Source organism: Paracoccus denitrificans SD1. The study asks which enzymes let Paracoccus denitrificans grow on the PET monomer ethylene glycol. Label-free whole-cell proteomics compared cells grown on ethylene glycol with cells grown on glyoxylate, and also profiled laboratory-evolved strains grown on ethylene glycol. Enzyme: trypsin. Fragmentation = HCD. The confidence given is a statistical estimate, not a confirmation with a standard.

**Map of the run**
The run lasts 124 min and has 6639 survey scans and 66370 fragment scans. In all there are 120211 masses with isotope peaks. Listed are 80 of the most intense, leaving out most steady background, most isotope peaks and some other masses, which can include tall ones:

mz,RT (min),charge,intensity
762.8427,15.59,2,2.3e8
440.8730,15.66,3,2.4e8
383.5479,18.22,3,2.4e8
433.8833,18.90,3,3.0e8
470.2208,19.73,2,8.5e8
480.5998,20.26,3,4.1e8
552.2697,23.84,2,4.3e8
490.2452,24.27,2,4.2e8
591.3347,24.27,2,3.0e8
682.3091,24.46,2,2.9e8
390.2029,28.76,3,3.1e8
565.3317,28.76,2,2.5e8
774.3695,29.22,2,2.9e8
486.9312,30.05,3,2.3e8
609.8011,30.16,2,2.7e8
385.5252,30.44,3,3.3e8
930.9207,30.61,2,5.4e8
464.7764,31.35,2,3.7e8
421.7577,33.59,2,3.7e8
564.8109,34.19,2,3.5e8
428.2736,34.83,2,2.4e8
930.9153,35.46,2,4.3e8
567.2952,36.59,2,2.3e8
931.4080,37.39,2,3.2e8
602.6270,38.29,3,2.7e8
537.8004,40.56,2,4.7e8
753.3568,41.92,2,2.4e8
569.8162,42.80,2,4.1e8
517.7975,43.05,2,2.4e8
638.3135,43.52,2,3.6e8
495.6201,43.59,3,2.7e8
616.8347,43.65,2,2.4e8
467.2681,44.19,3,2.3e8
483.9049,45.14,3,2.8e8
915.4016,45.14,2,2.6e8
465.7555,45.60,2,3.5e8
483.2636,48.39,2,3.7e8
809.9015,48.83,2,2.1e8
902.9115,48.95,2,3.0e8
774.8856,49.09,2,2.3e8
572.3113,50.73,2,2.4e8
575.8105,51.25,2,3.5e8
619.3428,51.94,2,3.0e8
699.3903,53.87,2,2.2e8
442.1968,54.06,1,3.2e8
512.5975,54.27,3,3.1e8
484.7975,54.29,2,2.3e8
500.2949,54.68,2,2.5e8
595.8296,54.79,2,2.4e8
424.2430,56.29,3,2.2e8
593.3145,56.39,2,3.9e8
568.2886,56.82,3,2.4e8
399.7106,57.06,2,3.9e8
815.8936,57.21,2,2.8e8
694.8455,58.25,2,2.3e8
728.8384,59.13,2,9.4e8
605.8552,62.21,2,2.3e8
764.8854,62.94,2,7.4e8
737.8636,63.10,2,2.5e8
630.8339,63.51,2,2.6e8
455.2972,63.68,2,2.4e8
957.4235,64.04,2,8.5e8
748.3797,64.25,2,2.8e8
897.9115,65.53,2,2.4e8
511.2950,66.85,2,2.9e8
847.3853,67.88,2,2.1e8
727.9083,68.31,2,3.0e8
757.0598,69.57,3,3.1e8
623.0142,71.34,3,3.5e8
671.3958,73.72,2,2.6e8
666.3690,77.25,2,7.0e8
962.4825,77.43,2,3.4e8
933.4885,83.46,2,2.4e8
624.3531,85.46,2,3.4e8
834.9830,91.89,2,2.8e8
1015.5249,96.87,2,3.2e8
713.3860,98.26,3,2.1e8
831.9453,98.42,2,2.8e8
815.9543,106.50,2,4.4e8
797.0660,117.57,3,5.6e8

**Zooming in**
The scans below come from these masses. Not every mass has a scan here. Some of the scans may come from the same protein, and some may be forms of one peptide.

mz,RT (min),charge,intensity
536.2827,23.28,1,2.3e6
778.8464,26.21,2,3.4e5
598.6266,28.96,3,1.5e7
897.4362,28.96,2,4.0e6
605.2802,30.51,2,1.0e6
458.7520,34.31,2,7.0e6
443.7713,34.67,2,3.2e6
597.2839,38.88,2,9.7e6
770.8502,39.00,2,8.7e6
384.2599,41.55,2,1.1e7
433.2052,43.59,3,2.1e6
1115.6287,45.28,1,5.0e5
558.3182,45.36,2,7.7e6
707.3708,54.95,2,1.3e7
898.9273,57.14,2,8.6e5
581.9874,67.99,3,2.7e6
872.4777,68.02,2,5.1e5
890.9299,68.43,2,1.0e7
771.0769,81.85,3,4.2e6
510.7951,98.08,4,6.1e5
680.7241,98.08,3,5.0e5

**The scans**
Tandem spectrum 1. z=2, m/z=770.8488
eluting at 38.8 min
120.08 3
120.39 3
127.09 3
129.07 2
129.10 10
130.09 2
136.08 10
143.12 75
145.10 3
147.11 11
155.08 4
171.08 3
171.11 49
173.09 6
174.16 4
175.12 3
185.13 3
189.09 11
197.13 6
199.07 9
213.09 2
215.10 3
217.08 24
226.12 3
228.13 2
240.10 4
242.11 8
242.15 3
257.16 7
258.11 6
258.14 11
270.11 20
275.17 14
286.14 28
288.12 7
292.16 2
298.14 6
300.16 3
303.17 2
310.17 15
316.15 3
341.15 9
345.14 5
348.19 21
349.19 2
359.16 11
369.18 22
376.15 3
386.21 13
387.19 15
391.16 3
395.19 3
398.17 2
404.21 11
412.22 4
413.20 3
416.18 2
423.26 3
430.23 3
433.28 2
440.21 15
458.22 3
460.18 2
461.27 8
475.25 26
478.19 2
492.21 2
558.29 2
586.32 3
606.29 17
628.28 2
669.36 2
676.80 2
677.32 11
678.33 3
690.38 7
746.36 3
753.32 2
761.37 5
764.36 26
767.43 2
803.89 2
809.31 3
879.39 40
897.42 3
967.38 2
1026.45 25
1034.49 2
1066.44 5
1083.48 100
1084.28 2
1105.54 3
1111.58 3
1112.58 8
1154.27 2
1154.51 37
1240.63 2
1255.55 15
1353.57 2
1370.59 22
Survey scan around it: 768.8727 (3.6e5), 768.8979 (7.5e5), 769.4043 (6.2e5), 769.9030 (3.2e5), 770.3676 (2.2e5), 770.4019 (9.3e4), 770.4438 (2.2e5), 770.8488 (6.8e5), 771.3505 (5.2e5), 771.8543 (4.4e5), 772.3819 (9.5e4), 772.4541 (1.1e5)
Assigned peaks: y1 147.11; y2 275.17; y3 404.21; y4 475.25; y5 606.29; y7 764.36; y8 879.39; y9 1026.45; y10 1083.48; y11 1154.51; y12 1255.55; y12^2+ 628.28; y13 1370.59; b2 171.11; b3 286.14; b4 387.19; b5 458.22; b11 1066.44; y1-H2O 129.10; y1-NH3 130.09; y2-H2O 257.16; y3-H2O 386.21; y13-NH3 1353.57; y13-H2O^2+ 676.80; b4-H2O 369.18; b5-H2O 440.21; a2 143.12; a3 258.14; a5 430.23; int(AG) 129.07; int(TA-CO) 145.10; int(TA-H2O) 155.08; int(TA) 173.09; int(DT-CO) 189.09; int(DT-H2O) 199.07; int(VD) 215.10; int(DT) 217.08; int(EQ-H2O) 240.10; int(EQ) 258.11; int(DTA-H2O) 270.11; int(DTA) 288.12; int(VDT-H2O) 298.14; int(VDT) 316.15; int(DTAG) 345.14; int(AGFD) 391.16; imm(F) 120.08
Sequence: AVDTAGFDSAMAEQK
Certainty: 99%
Runners-up: none in contention

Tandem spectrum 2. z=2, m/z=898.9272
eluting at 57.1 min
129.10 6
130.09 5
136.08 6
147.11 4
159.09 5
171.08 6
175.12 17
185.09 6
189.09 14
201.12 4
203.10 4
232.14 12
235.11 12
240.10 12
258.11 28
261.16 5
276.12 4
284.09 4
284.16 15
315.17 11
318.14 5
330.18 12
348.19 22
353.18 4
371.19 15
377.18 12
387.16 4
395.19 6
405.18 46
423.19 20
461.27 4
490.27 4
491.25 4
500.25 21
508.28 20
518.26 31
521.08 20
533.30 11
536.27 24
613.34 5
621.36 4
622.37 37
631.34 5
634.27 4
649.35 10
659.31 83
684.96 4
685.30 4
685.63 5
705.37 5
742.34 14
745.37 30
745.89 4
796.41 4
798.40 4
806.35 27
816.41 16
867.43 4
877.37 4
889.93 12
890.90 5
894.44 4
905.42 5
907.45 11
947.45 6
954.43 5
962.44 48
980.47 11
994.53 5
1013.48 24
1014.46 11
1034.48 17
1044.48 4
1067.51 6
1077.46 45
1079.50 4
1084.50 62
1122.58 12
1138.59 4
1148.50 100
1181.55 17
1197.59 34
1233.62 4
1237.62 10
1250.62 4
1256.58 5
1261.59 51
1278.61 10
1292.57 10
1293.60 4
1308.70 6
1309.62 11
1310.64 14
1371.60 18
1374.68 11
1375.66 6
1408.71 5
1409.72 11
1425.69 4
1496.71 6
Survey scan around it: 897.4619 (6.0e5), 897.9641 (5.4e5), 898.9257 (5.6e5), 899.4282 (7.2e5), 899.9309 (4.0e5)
Assigned peaks: y1 175.12; y2 232.14; y6 659.31; y7 806.35; y8 905.42; y9 962.44; y10 1077.46; y11 1148.50; y12 1261.59; y13 1374.68; b2 189.09; b3 276.12; b4 423.19; b5 536.27; b6 649.35; y7-CH4SO 742.34; y11-CH4SO 1084.50; y12-CH4SO 1197.59; b2-H2O 171.08; b3-H2O 258.11; b4-H2O 405.18; b5-H2O 518.26; b6-H2O 631.34; a4 395.19; a5 508.28; a6 621.36; p-H2O^2+ 889.93; int(PS) 185.09; int(SF) 235.11; int(FL) 261.16; int(SFL-H2O) 330.18; int(SFL) 348.19; int(SFLI) 461.27
Sequence: STSFLIADGVM[Oxidation]PSNEGR
Certainty: 50%
Runners-up: STSFLLADGVM[Oxidation]PSNEGR 50%
I/L variants: identical fragment masses.

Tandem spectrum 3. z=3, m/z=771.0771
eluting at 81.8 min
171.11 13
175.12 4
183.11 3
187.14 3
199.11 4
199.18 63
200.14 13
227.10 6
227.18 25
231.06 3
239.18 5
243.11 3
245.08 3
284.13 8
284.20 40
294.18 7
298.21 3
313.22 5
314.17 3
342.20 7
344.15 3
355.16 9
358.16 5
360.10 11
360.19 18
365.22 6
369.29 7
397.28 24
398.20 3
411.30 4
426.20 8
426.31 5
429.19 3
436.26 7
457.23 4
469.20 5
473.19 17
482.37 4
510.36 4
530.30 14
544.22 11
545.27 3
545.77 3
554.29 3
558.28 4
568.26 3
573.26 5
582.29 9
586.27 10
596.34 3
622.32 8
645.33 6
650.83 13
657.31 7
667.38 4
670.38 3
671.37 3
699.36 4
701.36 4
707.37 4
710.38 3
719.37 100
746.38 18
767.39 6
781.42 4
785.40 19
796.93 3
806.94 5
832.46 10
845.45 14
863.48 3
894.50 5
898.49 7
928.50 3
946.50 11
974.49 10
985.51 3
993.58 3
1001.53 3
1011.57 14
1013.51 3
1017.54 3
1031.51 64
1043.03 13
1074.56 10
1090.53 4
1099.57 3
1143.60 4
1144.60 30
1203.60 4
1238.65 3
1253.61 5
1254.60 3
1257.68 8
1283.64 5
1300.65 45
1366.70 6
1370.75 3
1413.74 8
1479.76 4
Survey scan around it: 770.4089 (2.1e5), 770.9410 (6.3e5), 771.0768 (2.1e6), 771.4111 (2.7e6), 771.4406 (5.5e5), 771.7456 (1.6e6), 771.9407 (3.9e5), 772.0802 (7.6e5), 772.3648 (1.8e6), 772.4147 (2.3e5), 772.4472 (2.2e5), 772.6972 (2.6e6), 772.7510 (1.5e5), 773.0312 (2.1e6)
Assigned peaks: y2 294.18; y3 365.22; y3^2+ 183.11; y4 436.26; y6 622.32; y7 719.37; y7^2+ 360.19; y8 832.46; y9 946.50; y10 1017.54; y11 1074.56; y12 1203.60; y13 1300.65; y13^2+ 650.83; y14 1413.74; y14^2+ 707.37; y16^2+ 806.94; y17^2+ 863.48; y19^2+ 985.51; y20^2+ 1043.03; y21^2+ 1099.57; b2 227.18; b3 342.20; b4 457.23; b5 586.27; b6 699.36; b8 898.49; b9 1011.57; b14 1479.76; b15^2+ 796.93; b16^2+ 845.45; y7-H2O 701.36; y13-NH3 1283.64; b5-H2O 568.26; a2 199.18; a5 558.28; int(PE-CO) 199.11; int(AK) 200.14; int(PE) 227.10; int(DD) 231.06; int(GAN) 243.11; int(DE) 245.08; int(PEG) 284.13; int(LAK) 313.22; int(ELA) 314.17; int(LDD) 344.15; int(PEGA) 355.16; int(DEL) 358.16; int(DDE) 360.10; int(PGEAA) 426.20; int(LAKL) 426.31; int(PEGAN) 469.20; int(LDDE) 473.19; int(PGEAAF) 573.26; int(PEGANL) 582.29
Sequence: LLDDELAKLPEGANLPGEAAFK
Certainty: 99%
Runners-up: none in contention

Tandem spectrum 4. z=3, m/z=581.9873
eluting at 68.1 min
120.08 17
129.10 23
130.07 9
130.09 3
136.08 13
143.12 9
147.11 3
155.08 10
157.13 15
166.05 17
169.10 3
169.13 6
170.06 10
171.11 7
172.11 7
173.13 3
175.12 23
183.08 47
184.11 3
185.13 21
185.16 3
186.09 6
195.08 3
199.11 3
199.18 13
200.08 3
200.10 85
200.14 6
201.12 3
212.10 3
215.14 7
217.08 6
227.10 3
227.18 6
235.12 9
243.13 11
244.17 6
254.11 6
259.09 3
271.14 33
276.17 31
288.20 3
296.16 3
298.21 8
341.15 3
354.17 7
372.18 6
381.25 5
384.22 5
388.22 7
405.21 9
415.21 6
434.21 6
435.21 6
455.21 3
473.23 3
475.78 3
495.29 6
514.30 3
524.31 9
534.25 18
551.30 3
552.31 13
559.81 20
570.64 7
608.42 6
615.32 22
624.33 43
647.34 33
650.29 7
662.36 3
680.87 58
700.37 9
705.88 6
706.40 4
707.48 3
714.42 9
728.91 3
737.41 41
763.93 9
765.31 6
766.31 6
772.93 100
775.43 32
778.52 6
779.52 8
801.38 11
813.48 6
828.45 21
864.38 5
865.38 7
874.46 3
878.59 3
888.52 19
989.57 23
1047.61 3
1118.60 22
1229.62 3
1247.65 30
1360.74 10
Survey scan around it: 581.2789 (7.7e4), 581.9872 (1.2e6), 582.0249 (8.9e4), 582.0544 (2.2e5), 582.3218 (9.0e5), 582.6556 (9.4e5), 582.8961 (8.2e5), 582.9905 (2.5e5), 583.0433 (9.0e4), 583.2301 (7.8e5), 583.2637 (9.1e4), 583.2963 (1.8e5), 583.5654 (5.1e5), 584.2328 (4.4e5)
Assigned peaks: y1 175.12; y2 276.17; y3 405.21; y4 534.25; y5 647.34; y6 775.43; y6^2+ 388.22; y7 888.52; y8 989.57; y8^2+ 495.29; y9 1118.60; y9^2+ 559.81; y10 1247.65; y10^2+ 624.33; y11 1360.74; y11^2+ 680.87; y12^2+ 737.41; y13^2+ 772.93; b2 200.10; b3 271.14; b4 384.22; y9-NH3^2+ 551.30; y10-H2O^2+ 615.32; y13-H2O^2+ 763.93; y14-NH3^2+ 828.45; b2-NH3 183.08; b3-NH3 254.11; a2 172.11; int(AL-CO) 157.13; int(AL) 185.13; int(LI-CO) 199.18; int(TL) 215.14; int(LI) 227.18; int(IE) 243.13; int(EE) 259.09; int(ALI) 298.21; int(IEE-H2O) 354.17; int(IEE) 372.18; int(IEET) 473.23
Sequence: AQALIEETLKLEETR
Certainty: 99%
Runners-up: none in contention

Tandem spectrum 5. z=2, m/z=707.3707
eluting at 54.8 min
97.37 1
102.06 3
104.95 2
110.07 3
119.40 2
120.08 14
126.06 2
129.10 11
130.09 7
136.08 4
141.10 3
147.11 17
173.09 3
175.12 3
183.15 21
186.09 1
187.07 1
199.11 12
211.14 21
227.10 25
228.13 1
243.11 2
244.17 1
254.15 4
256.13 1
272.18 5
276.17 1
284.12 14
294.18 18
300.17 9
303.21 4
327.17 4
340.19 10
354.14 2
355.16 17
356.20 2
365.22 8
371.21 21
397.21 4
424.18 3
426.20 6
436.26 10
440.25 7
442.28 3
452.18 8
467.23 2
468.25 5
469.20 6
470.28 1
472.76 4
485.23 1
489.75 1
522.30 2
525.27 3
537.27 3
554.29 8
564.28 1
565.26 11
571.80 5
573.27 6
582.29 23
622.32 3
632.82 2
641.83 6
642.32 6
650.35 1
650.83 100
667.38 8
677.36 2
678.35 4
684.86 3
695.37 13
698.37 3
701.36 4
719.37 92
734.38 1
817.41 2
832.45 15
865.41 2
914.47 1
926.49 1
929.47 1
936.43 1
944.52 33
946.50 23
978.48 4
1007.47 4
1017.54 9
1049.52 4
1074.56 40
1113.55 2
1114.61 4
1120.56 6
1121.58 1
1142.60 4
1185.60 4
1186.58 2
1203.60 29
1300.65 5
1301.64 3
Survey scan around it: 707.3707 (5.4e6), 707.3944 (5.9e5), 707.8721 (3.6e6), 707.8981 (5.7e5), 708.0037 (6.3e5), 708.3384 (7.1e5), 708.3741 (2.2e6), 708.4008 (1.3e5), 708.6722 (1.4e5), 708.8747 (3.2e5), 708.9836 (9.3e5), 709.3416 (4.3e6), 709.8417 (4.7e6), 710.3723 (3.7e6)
Relative to scan 3, the neutral mass is about 897.48 Da lighter. Shared peaks include scan 3's y7, y8, y9, y10, y11, y12, y13 and y13^2+. Shifted by that mass: that scan's b14 to 582.29 (b6 here).
Assigned peaks: y1 147.11; y2 294.18; y3 365.22; y4 436.26; y6 622.32; y7 719.37; y8 832.45; y9 946.50; y10 1017.54; y11 1074.56; y12 1203.60; y13 1300.65; y13^2+ 650.83; b2 211.14; b3 340.19; b4 397.21; b5 468.25; b6 582.29; b7 695.37; b10 978.48; b11 1049.52; b12 1120.56; y1-H2O 129.10; y1-NH3 130.09; y2-H2O 276.17; y7-H2O 701.36; y9-NH3 929.47; y12-H2O 1185.60; y12-NH3 1186.58; y13-H2O^2+ 641.83; y13-NH3^2+ 642.32; b6-H2O 564.28; b6-NH3 565.26; b7-H2O 677.36; b7-NH3 678.35; a2 183.15; a5 440.25; a6 554.29; a7 667.38; p-H2O^2+ 698.37; int(AN) 186.09; int(EG) 187.07; int(PE-CO) 199.11; int(PE) 227.10; int(NL) 228.13; int(GAN) 243.11; int(PEG) 284.12; int(PEGA) 355.16; int(PGEAA) 426.20; int(PEGAN) 469.20; int(PGEAAF) 573.27; imm(E) 102.06; imm(F) 120.08
Sequence: LPEGANLPGEAAFK
Certainty: 99%
Runners-up: none in contention

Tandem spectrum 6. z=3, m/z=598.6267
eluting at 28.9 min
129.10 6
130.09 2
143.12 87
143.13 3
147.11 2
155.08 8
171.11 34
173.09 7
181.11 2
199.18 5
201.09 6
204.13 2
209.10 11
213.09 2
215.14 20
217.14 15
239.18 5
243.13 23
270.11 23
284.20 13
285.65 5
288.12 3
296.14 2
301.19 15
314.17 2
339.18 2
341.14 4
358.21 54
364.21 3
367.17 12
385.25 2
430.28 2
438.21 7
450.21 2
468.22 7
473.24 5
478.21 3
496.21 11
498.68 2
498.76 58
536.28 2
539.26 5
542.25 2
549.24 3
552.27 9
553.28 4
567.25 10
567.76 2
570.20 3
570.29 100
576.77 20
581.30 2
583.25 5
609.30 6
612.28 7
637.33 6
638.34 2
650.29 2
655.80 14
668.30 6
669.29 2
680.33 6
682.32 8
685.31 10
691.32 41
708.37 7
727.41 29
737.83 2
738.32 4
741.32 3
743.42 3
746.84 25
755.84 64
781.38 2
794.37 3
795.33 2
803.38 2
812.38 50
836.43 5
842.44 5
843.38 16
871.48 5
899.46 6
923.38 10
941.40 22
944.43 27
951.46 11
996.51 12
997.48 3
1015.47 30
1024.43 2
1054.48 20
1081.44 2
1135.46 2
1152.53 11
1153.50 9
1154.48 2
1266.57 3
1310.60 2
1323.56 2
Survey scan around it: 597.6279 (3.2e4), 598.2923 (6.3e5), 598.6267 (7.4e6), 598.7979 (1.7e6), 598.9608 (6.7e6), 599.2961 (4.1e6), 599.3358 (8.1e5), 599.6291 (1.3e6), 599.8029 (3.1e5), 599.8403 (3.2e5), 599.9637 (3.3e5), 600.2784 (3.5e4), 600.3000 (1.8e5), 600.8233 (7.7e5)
Assigned peaks: y1 147.11; y2 204.13; y3 301.19; y4 358.21; y5 473.24; y6 570.29; y6^2+ 285.65; y7 685.31; y9 843.38; y10 944.43; y11 1015.47; y12 1152.53; y12^2+ 576.77; y13^2+ 612.28; y14 1310.60; y14^2+ 655.80; y15^2+ 691.32; y16^2+ 755.84; y17^2+ 812.38; b2 171.11; b3 284.20; y1-H2O 129.10; y1-NH3 130.09; y6-H2O 552.27; y12-H2O^2+ 567.76; y15-H2O^2+ 682.32; y16-H2O^2+ 746.84; y17-H2O^2+ 803.38; a2 143.12; int(GP) 155.08; int(AT) 173.09; int(AH-CO) 181.11; int(AH) 209.10; int(DP) 213.09; int(IE-CO) 215.14; int(IE) 243.13; int(PDG) 270.11; int(EAS) 288.12; int(SAH) 296.14; int(IEA) 314.17; int(ASAH) 367.17
Sequence: GLIEASAHATSADPDGPGK
Certainty: 99%
Runners-up: none in contention
Probable second peptide in the scan: AEPGDPAELAAR/2 at m/z 598.80, with b2 201.09; y4 430.28; y7 727.41; y8 842.44; y9 899.46; y10 996.51

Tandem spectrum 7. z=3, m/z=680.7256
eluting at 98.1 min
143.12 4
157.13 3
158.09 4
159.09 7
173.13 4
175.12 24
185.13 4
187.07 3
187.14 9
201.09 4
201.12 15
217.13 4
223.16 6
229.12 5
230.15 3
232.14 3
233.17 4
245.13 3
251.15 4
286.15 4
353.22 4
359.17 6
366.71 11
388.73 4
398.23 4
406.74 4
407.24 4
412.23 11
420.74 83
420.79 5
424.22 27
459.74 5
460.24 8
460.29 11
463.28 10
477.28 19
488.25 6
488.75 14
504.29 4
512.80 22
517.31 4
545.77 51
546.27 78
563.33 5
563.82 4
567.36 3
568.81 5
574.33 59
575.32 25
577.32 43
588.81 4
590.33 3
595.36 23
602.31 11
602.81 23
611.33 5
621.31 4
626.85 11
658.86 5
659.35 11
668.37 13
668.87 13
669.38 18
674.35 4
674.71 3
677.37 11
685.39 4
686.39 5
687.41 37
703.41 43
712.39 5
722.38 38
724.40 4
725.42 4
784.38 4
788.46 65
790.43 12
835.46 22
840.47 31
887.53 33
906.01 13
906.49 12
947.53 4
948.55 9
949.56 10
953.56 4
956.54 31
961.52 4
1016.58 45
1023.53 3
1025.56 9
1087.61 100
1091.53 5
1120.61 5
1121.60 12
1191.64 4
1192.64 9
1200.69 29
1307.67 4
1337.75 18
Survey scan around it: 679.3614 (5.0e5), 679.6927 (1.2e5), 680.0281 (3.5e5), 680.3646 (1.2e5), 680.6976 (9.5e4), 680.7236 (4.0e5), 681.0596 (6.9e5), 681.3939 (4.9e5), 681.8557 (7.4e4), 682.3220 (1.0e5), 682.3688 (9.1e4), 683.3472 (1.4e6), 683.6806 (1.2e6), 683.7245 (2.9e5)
Assigned peaks: y1 175.12; y4 517.31; y5 574.33; y6 687.41; y7 788.46; y8 887.53; y9 1016.58; y10 1087.61; y11 1200.69; y12 1337.75; y12^2+ 669.38; y17^2+ 906.01; y18^2+ 956.54; b2 230.15; b6 590.33; b7 703.41; b8 840.47; b8^2+ 420.74; b9 953.56; b9^2+ 477.28; b10^2+ 512.80; b11^2+ 577.32; b12^2+ 626.85; y1-NH3 158.09; y2-NH3 286.15; y18-H2O^2+ 947.53; b7-NH3 686.39; b8-NH3^2+ 412.23; b10-NH3^2+ 504.29; b11-NH3^2+ 568.81; b13-H2O^2+ 668.37; int(IA-CO) 157.13; int(VT-CO) 173.13; int(IA) 185.13; int(AE) 201.09; int(VT) 201.12; int(IH-CO) 223.16; int(EV) 229.12; int(IH) 251.15; b13-H2O^2+ iso1 668.87
Sequence: KTGGVFIHIAEVTLGTIQR
Certainty: 99%
Runners-up: none in contention
Probable second peptide in the scan: DRPILHDAGDLLFDALTR/3 at m/z 680.03, with y4 460.29; b5 595.36; y6 722.38; y7 835.46; y8 948.55; y11 1191.64

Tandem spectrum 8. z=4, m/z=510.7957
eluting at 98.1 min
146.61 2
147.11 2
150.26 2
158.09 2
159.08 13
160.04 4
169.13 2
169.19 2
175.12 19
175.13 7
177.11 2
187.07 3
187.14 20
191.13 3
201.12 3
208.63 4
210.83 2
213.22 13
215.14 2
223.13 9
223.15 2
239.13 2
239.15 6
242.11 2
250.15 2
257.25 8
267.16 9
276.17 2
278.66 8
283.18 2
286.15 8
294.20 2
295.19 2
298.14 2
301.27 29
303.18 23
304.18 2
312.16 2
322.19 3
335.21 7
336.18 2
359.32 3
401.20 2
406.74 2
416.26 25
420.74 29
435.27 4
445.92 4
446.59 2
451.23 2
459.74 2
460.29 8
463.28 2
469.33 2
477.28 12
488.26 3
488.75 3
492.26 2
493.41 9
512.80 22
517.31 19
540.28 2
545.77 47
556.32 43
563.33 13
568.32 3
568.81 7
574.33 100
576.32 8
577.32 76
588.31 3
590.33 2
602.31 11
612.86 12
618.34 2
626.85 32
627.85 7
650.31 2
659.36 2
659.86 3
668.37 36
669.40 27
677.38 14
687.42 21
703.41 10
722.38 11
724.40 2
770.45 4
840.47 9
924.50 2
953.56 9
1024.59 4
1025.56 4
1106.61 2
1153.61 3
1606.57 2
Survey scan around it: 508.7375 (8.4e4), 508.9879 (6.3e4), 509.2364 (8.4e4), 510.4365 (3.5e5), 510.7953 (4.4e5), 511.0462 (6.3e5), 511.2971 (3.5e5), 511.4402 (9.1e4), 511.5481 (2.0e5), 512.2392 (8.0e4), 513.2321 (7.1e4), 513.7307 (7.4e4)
Same neutral mass as scan 7, at another charge and at about the same time. Shared peaks include scan 7's b9^2+, b10^2+, b11^2+, b12^2+, y1, y4, y5 and y6.
Assigned peaks: y1 175.12; y2 303.18; y3 416.26; y3^2+ 208.63; y4 517.31; y5 574.33; y6 687.42; y12^3+ 446.59; b6 590.33; b7 703.41; b8 840.47; b8^2+ 420.74; b9 953.56; b9^2+ 477.28; b10 1024.59; b10^2+ 512.80; b11^2+ 577.32; b12^2+ 626.85; b13^2+ 677.38; y1-NH3 158.09; y2-NH3 286.15; y5-H2O 556.32; y5-H2O^2+ 278.66; y6-H2O 669.40; y6-H2O^2+ 335.21; y7-H2O 770.45; b11-NH3^2+ 568.81; b12-NH3^2+ 618.34; b13-H2O^2+ 668.37; int(TG) 159.08; int(TL-CO) 187.14; int(VT) 201.12; int(TL) 215.14; int(HIA) 322.19; int(AEVT) 401.20; int(IHIA) 435.27; int(HIAE) 451.23
Sequence: KTGGVFIHIAEVTLGTIQR
Certainty: 99%
Runners-up: none in contention

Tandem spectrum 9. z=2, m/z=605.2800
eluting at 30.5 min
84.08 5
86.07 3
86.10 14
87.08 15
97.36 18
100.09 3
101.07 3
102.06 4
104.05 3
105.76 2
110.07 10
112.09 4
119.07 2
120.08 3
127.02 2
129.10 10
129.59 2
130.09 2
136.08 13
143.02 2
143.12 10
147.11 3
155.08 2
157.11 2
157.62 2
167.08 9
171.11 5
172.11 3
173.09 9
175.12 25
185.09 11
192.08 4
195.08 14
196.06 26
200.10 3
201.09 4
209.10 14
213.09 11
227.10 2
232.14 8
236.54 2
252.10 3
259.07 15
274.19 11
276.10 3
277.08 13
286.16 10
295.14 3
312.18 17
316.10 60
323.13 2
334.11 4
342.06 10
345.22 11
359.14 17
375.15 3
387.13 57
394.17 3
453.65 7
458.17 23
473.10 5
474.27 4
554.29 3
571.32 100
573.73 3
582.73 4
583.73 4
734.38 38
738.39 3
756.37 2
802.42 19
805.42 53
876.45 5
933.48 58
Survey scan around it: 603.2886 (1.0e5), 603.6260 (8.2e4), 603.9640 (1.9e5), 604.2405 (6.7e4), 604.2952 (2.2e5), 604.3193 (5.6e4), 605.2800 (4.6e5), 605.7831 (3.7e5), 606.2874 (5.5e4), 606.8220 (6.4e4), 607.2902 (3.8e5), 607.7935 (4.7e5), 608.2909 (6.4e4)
Assigned peaks: y1 175.12; y2 232.14; y3 345.22; y4 474.27; y5 571.32; y5^2+ 286.16; y6 734.38; y7 805.42; y8 876.45; y9 933.48; b2 277.08; b3 334.11; y1-H2O 157.11; y5-NH3 554.29; b2-CH4SO 213.09; b2-H2O 259.07; b3-H2O 316.10; b4-H2O 387.13; b5-H2O 458.17; a1 102.06; int(LG-CO) 143.12; int(LG) 171.11; int(GAA) 200.10; int(PE) 227.10; int(M[Oxidation]GA) 276.10; imm(L/I) 86.10; imm(M) 104.05; imm(R-NH3) 112.09; imm(Y) 136.08
Sequence: EM[Oxidation]GAAYPELGR
Certainty: 99%
Runners-up: none in contention

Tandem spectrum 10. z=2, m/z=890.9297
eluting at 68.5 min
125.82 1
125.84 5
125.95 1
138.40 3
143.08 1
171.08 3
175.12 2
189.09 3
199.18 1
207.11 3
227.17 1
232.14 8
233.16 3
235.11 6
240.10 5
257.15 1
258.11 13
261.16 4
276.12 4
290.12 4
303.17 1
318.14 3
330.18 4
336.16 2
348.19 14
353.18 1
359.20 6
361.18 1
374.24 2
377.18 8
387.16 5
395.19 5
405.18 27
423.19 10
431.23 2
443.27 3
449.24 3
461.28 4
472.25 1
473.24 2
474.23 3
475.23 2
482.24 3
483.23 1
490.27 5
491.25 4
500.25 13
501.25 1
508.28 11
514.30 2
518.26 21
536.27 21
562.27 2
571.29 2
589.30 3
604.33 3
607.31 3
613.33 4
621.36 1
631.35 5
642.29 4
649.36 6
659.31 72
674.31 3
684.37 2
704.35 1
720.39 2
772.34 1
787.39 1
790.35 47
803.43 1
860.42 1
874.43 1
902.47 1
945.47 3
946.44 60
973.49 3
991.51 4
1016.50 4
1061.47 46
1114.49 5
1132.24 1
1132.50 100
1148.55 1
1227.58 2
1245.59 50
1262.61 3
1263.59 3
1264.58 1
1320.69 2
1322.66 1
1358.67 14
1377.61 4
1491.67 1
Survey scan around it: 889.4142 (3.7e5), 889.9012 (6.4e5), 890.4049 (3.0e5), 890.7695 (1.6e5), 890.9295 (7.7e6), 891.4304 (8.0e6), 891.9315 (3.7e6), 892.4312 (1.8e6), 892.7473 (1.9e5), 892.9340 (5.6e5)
Assigned peaks: y1 175.12; y2 232.14; y3 361.18; y4 475.23; y6 659.31; y7 790.35; y9 946.44; y10 1061.47; y11 1132.50; y12 1245.59; y13 1358.67; b2 189.09; b3 276.12; b4 423.19; b5 536.27; b6 649.36; b7 720.39; b10 991.51; y6-NH3 642.29; y7-H2O 772.34; y11-H2O 1114.49; y12-H2O 1227.58; b2-H2O 171.08; b3-H2O 258.11; b4-H2O 405.18; b5-H2O 518.26; b6-H2O 631.35; b9-H2O 874.43; a4 395.19; a5 508.28; a6 621.36; int(LI-CO) 199.18; int(SF-CO) 207.11; int(LI) 227.17; int(FL-CO) 233.16; int(SF) 235.11; int(FL) 261.16; int(TSF-H2O) 318.14; int(SFL-H2O) 330.18; int(TSF) 336.16; int(SFL) 348.19; int(FLI) 374.24; int(TSFL) 449.24; int(SFLI) 461.28
Sequence: STSFLIADGVMPSNEGR
Certainty: 50%
Runners-up: STSFLLADGVMPSNEGR 50%
I/L variants: identical fragment masses.
Probable second peptide in the scan: SAMLNDMASALAEDPSR/2 at m/z 889.91, with b3 290.12; y3 359.20; y4 474.23; y6 674.31; y7 787.39; y9 945.47; y10 1016.50

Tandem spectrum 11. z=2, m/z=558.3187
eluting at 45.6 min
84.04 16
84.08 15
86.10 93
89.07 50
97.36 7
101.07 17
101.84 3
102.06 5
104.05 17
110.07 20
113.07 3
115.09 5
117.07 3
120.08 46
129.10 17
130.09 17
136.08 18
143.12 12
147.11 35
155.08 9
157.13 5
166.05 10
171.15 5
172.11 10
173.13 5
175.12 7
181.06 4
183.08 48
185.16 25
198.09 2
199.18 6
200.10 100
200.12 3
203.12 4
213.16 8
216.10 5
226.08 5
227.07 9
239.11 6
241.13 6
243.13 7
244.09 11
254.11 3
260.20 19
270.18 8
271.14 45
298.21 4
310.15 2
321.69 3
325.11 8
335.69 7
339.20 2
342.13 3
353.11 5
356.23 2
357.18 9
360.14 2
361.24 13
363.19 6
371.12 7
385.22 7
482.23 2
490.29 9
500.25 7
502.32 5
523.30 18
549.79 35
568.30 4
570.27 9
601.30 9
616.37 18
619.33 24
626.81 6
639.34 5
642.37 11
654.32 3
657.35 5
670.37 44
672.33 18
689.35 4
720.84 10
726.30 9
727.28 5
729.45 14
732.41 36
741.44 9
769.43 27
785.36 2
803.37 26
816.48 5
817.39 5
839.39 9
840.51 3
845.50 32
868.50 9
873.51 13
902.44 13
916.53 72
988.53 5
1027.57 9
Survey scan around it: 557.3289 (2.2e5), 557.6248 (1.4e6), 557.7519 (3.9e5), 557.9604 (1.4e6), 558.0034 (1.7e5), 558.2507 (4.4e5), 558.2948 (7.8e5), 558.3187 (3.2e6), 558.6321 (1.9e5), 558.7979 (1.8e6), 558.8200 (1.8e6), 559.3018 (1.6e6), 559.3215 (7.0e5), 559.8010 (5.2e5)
Against scan 4, this peptide measures about 628.32 Da lighter. Shared peaks include that scan's b2 and b3. Moved by the same mass: that scan's y6 to 147.11 (y1 here), y7 to 260.20 (y2 here), y8 to 361.24 (y3 here), y9 to 490.29 (y4 here), y10 to 619.33 (y5 here).
Assigned peaks: y1 147.11; y2 260.20; y3 361.24; y4 490.29; y5 619.33; y6 732.41; y7 845.50; y8 916.53; b2 200.10; b3 271.14; y1-H2O 129.10; y1-NH3 130.09; y9-NH3 1027.57; b2-NH3 183.08; b3-NH3 254.11; a2 172.11; int(IE) 243.13; int(ALI) 298.21; int(EET-H2O) 342.13; int(EET) 360.14; imm(E-H2O) 84.04; imm(K-NH3) 84.08; imm(L/I) 86.10; imm(Q) 101.07; imm(E) 102.06
Sequence: AQALIEETLK
Certainty: 99%
Runners-up: none in contention
Probable second peptide in the scan: QDGSLNELIK/2 at m/z 558.80, with b2 244.09; y4 502.32; y5 616.37; y6 729.45; y7 816.48; y8 873.51; y9 988.53

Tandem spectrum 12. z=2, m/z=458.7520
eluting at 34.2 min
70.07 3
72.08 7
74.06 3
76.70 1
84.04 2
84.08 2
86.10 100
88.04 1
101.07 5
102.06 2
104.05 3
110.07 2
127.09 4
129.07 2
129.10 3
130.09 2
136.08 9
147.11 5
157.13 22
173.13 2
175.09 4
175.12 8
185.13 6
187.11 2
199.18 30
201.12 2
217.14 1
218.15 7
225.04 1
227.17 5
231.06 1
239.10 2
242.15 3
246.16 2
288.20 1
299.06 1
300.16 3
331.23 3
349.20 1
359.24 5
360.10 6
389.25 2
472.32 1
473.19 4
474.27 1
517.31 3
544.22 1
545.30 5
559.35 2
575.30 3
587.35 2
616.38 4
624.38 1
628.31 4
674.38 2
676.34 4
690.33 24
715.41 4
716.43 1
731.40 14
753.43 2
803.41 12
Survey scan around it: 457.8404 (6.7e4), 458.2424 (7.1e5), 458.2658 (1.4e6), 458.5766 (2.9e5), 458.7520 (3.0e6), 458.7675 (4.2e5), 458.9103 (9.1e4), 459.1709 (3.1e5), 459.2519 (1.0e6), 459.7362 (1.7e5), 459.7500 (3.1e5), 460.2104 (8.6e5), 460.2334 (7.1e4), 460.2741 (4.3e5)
Assigned peaks: y1 147.11; y2 218.15; y3 331.23; y5 575.30; y6 690.33; y7 803.41; b2 227.17; y1-H2O 129.10; y1-NH3 130.09; y2-NH3 201.12; a2 199.18; int(DD) 231.06; int(DDE) 360.10; int(LDDE) 473.19; imm(E-H2O) 84.04; imm(K-NH3) 84.08; imm(L/I) 86.10; imm(D) 88.04; imm(E) 102.06
Sequence: LLDDELAK
Certainty: 99%
Runners-up: none in contention
Probable second peptide in the scan: AIDVQITR/2 at m/z 458.27, with y1 175.12; b2 185.13; b3 300.16; y3 389.25; y4 517.31; y5 616.38; y6 731.40

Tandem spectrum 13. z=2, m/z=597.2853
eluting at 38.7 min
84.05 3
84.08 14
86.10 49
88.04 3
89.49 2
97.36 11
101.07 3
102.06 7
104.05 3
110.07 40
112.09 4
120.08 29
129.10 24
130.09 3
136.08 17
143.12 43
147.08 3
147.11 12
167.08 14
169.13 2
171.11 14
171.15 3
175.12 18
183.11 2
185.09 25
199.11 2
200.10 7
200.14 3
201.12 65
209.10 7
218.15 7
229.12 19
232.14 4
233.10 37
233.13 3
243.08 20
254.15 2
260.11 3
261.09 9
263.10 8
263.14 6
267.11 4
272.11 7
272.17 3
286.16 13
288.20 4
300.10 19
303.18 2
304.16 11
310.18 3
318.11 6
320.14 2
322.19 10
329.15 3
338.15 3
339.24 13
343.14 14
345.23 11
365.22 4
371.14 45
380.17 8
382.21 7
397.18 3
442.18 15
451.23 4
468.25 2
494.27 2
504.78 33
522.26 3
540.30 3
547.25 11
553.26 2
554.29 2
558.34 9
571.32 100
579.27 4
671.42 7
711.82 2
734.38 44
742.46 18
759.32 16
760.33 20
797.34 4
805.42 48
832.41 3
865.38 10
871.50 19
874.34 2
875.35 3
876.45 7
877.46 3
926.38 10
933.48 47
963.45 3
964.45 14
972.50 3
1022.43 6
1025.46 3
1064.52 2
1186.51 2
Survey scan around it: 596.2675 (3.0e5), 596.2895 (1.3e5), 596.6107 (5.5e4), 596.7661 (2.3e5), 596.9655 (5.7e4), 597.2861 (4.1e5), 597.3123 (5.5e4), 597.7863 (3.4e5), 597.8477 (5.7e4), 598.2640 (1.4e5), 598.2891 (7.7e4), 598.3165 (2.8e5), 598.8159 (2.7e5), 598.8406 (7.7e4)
Relative to scan 9, this peptide measures about 15.99 Da lighter. Shared peaks include scan 9's y1, y2, y3, y5, y5^2+, y6, y7 and y9. Moved by the same mass: that scan's b2 to 261.09, b3 to 318.11.
Assigned peaks: y1 175.12; y2 232.14; y3 345.23; y5 571.32; y5^2+ 286.16; y6 734.38; y7 805.42; y9 933.48; y10 1064.52; b2 261.09; b3 318.11; b2-H2O 243.08; b3-H2O 300.10; b4-H2O 371.14; b5-H2O 442.18; a1 102.06; a2 233.10; int(LG-CO) 143.12; int(LG) 171.11; int(GAA) 200.10; int(MGA) 260.11; imm(E-H2O) 84.05; imm(L/I) 86.10; imm(M) 104.05; imm(R-NH3) 112.09; imm(Y) 136.08
Sequence: EMGAAYPELGR
Certainty: 99%
Runners-up: none in contention

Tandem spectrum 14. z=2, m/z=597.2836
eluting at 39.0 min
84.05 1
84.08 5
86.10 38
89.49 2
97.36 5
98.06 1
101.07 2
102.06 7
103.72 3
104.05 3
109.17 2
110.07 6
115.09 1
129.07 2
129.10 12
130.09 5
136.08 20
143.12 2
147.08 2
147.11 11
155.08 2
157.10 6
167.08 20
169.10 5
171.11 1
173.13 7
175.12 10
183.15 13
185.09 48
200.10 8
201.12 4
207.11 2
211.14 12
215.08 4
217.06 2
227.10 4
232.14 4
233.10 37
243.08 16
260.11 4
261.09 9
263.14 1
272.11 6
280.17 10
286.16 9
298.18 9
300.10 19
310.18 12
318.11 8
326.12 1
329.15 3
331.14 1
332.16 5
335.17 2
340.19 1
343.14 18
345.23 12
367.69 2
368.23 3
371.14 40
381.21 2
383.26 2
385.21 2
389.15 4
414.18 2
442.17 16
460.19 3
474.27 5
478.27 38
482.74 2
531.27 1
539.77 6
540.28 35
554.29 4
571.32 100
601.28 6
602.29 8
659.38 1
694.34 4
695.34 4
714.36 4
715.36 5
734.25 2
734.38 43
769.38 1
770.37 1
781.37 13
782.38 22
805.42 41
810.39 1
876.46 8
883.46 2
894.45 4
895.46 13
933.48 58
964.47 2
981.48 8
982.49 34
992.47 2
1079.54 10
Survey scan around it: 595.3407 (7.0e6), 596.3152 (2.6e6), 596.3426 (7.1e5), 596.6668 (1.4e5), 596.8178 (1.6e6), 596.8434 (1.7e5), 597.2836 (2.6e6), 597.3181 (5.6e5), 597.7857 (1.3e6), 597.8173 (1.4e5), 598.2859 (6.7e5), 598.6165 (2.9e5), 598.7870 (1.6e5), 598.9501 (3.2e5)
Same precursor as scan 13 and at about the same time. Shared peaks include that scan's y1, y2, y3, y5, y5^2+, y6, y7 and y9.
Assigned peaks: y1 175.12; y2 232.14; y3 345.23; y4 474.27; y5 571.32; y5^2+ 286.16; y6 734.38; y6^2+ 367.69; y7 805.42; y8 876.46; y9 933.48; b2 261.09; b3 318.11; b4 389.15; b5 460.19; y5-NH3 554.29; b2-H2O 243.08; b3-H2O 300.10; b4-H2O 371.14; b5-H2O 442.17; a1 102.06; a2 233.10; int(GA-CO) 101.07; int(GA) 129.07; int(LG-CO) 143.12; int(LG) 171.11; int(GAA) 200.10; int(PE) 227.10; int(MGA) 260.11; int(MGAA) 331.14; int(AYP) 332.16; imm(E-H2O) 84.05; imm(L/I) 86.10; imm(M) 104.05; imm(Y) 136.08
Sequence: EMGAAYPELGR
Certainty: 99%
Runners-up: none in contention

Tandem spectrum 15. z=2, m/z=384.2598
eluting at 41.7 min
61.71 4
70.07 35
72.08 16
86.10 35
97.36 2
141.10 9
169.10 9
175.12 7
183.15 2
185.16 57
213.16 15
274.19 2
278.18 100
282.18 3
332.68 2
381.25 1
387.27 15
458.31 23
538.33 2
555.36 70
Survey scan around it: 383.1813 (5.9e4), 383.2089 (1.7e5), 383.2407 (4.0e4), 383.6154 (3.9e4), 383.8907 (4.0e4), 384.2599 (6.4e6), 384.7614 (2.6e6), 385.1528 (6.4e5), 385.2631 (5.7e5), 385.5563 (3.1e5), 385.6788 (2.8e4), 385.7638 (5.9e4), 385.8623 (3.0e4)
Assigned peaks: y1 175.12; y2 274.19; y3 387.27; y4 458.31; y5 555.36; y5^2+ 278.18; b2 213.16; b4 381.25; y5-NH3 538.33; a2 185.16; int(PA-CO) 141.10; int(PA) 169.10; int(PAL) 282.18; imm(P) 70.07; imm(V) 72.08; imm(L/I) 86.10
Sequence: LVPALVR
Certainty: 99%
Runners-up: none in contention

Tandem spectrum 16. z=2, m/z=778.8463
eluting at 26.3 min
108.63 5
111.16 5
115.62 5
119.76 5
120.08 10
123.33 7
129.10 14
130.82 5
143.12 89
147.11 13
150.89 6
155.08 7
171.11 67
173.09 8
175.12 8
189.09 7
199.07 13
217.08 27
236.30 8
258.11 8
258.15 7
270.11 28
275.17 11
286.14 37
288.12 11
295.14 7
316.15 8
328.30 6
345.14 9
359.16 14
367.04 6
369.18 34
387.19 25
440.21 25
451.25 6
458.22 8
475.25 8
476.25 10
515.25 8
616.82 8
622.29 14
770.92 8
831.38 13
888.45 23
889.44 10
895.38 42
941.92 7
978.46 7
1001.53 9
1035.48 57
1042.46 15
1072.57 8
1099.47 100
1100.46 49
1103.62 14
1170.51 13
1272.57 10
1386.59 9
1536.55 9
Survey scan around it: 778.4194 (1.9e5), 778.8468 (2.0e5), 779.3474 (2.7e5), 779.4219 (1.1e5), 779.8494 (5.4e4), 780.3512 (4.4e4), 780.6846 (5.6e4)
Compared with scan 1, this peptide measures about 16.00 Da heavier. Shared peaks include scan 1's b2, b3, b4, b5, y1, y2 and y4. Shifted by that mass: that scan's y5 to 622.29, y8 to 895.38, y9 to 1042.46, y10 to 1099.47, y11 to 1170.51.
Assigned peaks: y1 147.11; y2 275.17; y4 475.25; y5 622.29; y8 895.38; y9 1042.46; y10 1099.47; y11 1170.51; y13 1386.59; b2 171.11; b3 286.14; b4 387.19; b5 458.22; b6 515.25; y1-H2O 129.10; y8-CH4SO 831.38; y10-CH4SO 1035.48; b4-H2O 369.18; b5-H2O 440.21; a2 143.12; a3 258.15; int(TA-H2O) 155.08; int(TA) 173.09; int(DT-CO) 189.09; int(DT-H2O) 199.07; int(DT) 217.08; int(EQ) 258.11; int(DTA-H2O) 270.11; int(DTA) 288.12; int(VDT) 316.15; int(DTAG) 345.14; imm(F) 120.08
Sequence: AVDTAGFDSAM[Oxidation]AEQK
Certainty: 99%
Runners-up: none in contention

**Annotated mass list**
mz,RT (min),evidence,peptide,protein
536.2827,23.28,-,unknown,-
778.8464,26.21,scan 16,AVDTAGFDSAM[Oxidation]AEQK,alaS
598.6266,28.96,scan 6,GLIEASAHATSADPDGPGK,alaS
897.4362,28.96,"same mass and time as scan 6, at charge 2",GLIEASAHATSADPDGPGK,alaS
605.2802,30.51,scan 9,EM[Oxidation]GAAYPELGR,alaS
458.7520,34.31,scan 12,LLDDELAK,alaS
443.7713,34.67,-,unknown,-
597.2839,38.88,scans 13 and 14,EMGAAYPELGR,alaS
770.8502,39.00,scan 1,AVDTAGFDSAMAEQK,alaS
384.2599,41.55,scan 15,LVPALVR,alaS
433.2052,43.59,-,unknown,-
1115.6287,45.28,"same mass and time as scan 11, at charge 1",AQALIEETLK,alaS
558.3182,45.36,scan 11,AQALIEETLK,alaS
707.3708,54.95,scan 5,LPEGANLPGEAAFK,alaS
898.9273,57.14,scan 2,STSFLIADGVM[Oxidation]PSNEGR (I or L uncertain),alaS
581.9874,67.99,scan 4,AQALIEETLKLEETR,alaS
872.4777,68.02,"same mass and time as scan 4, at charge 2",AQALIEETLKLEETR,alaS
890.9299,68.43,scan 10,STSFLIADGVMPSNEGR (I or L uncertain),alaS
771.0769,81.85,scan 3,LLDDELAKLPEGANLPGEAAFK,alaS
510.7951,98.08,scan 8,KTGGVFIHIAEVTLGTIQR,alaS
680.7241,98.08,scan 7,KTGGVFIHIAEVTLGTIQR,alaS

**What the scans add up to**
- Scans 1, 2, 3, 4, 5, 6, 7, 8, 9, 10, 11, 12, 13, 14, 15 and 16: 11 peptides of Alanine--tRNA ligase (alaS, A1AZL6). These scans cover residues 252-270, 282-298, 326-358, 369-390, 412-426 and 525-543 of its 885 residues.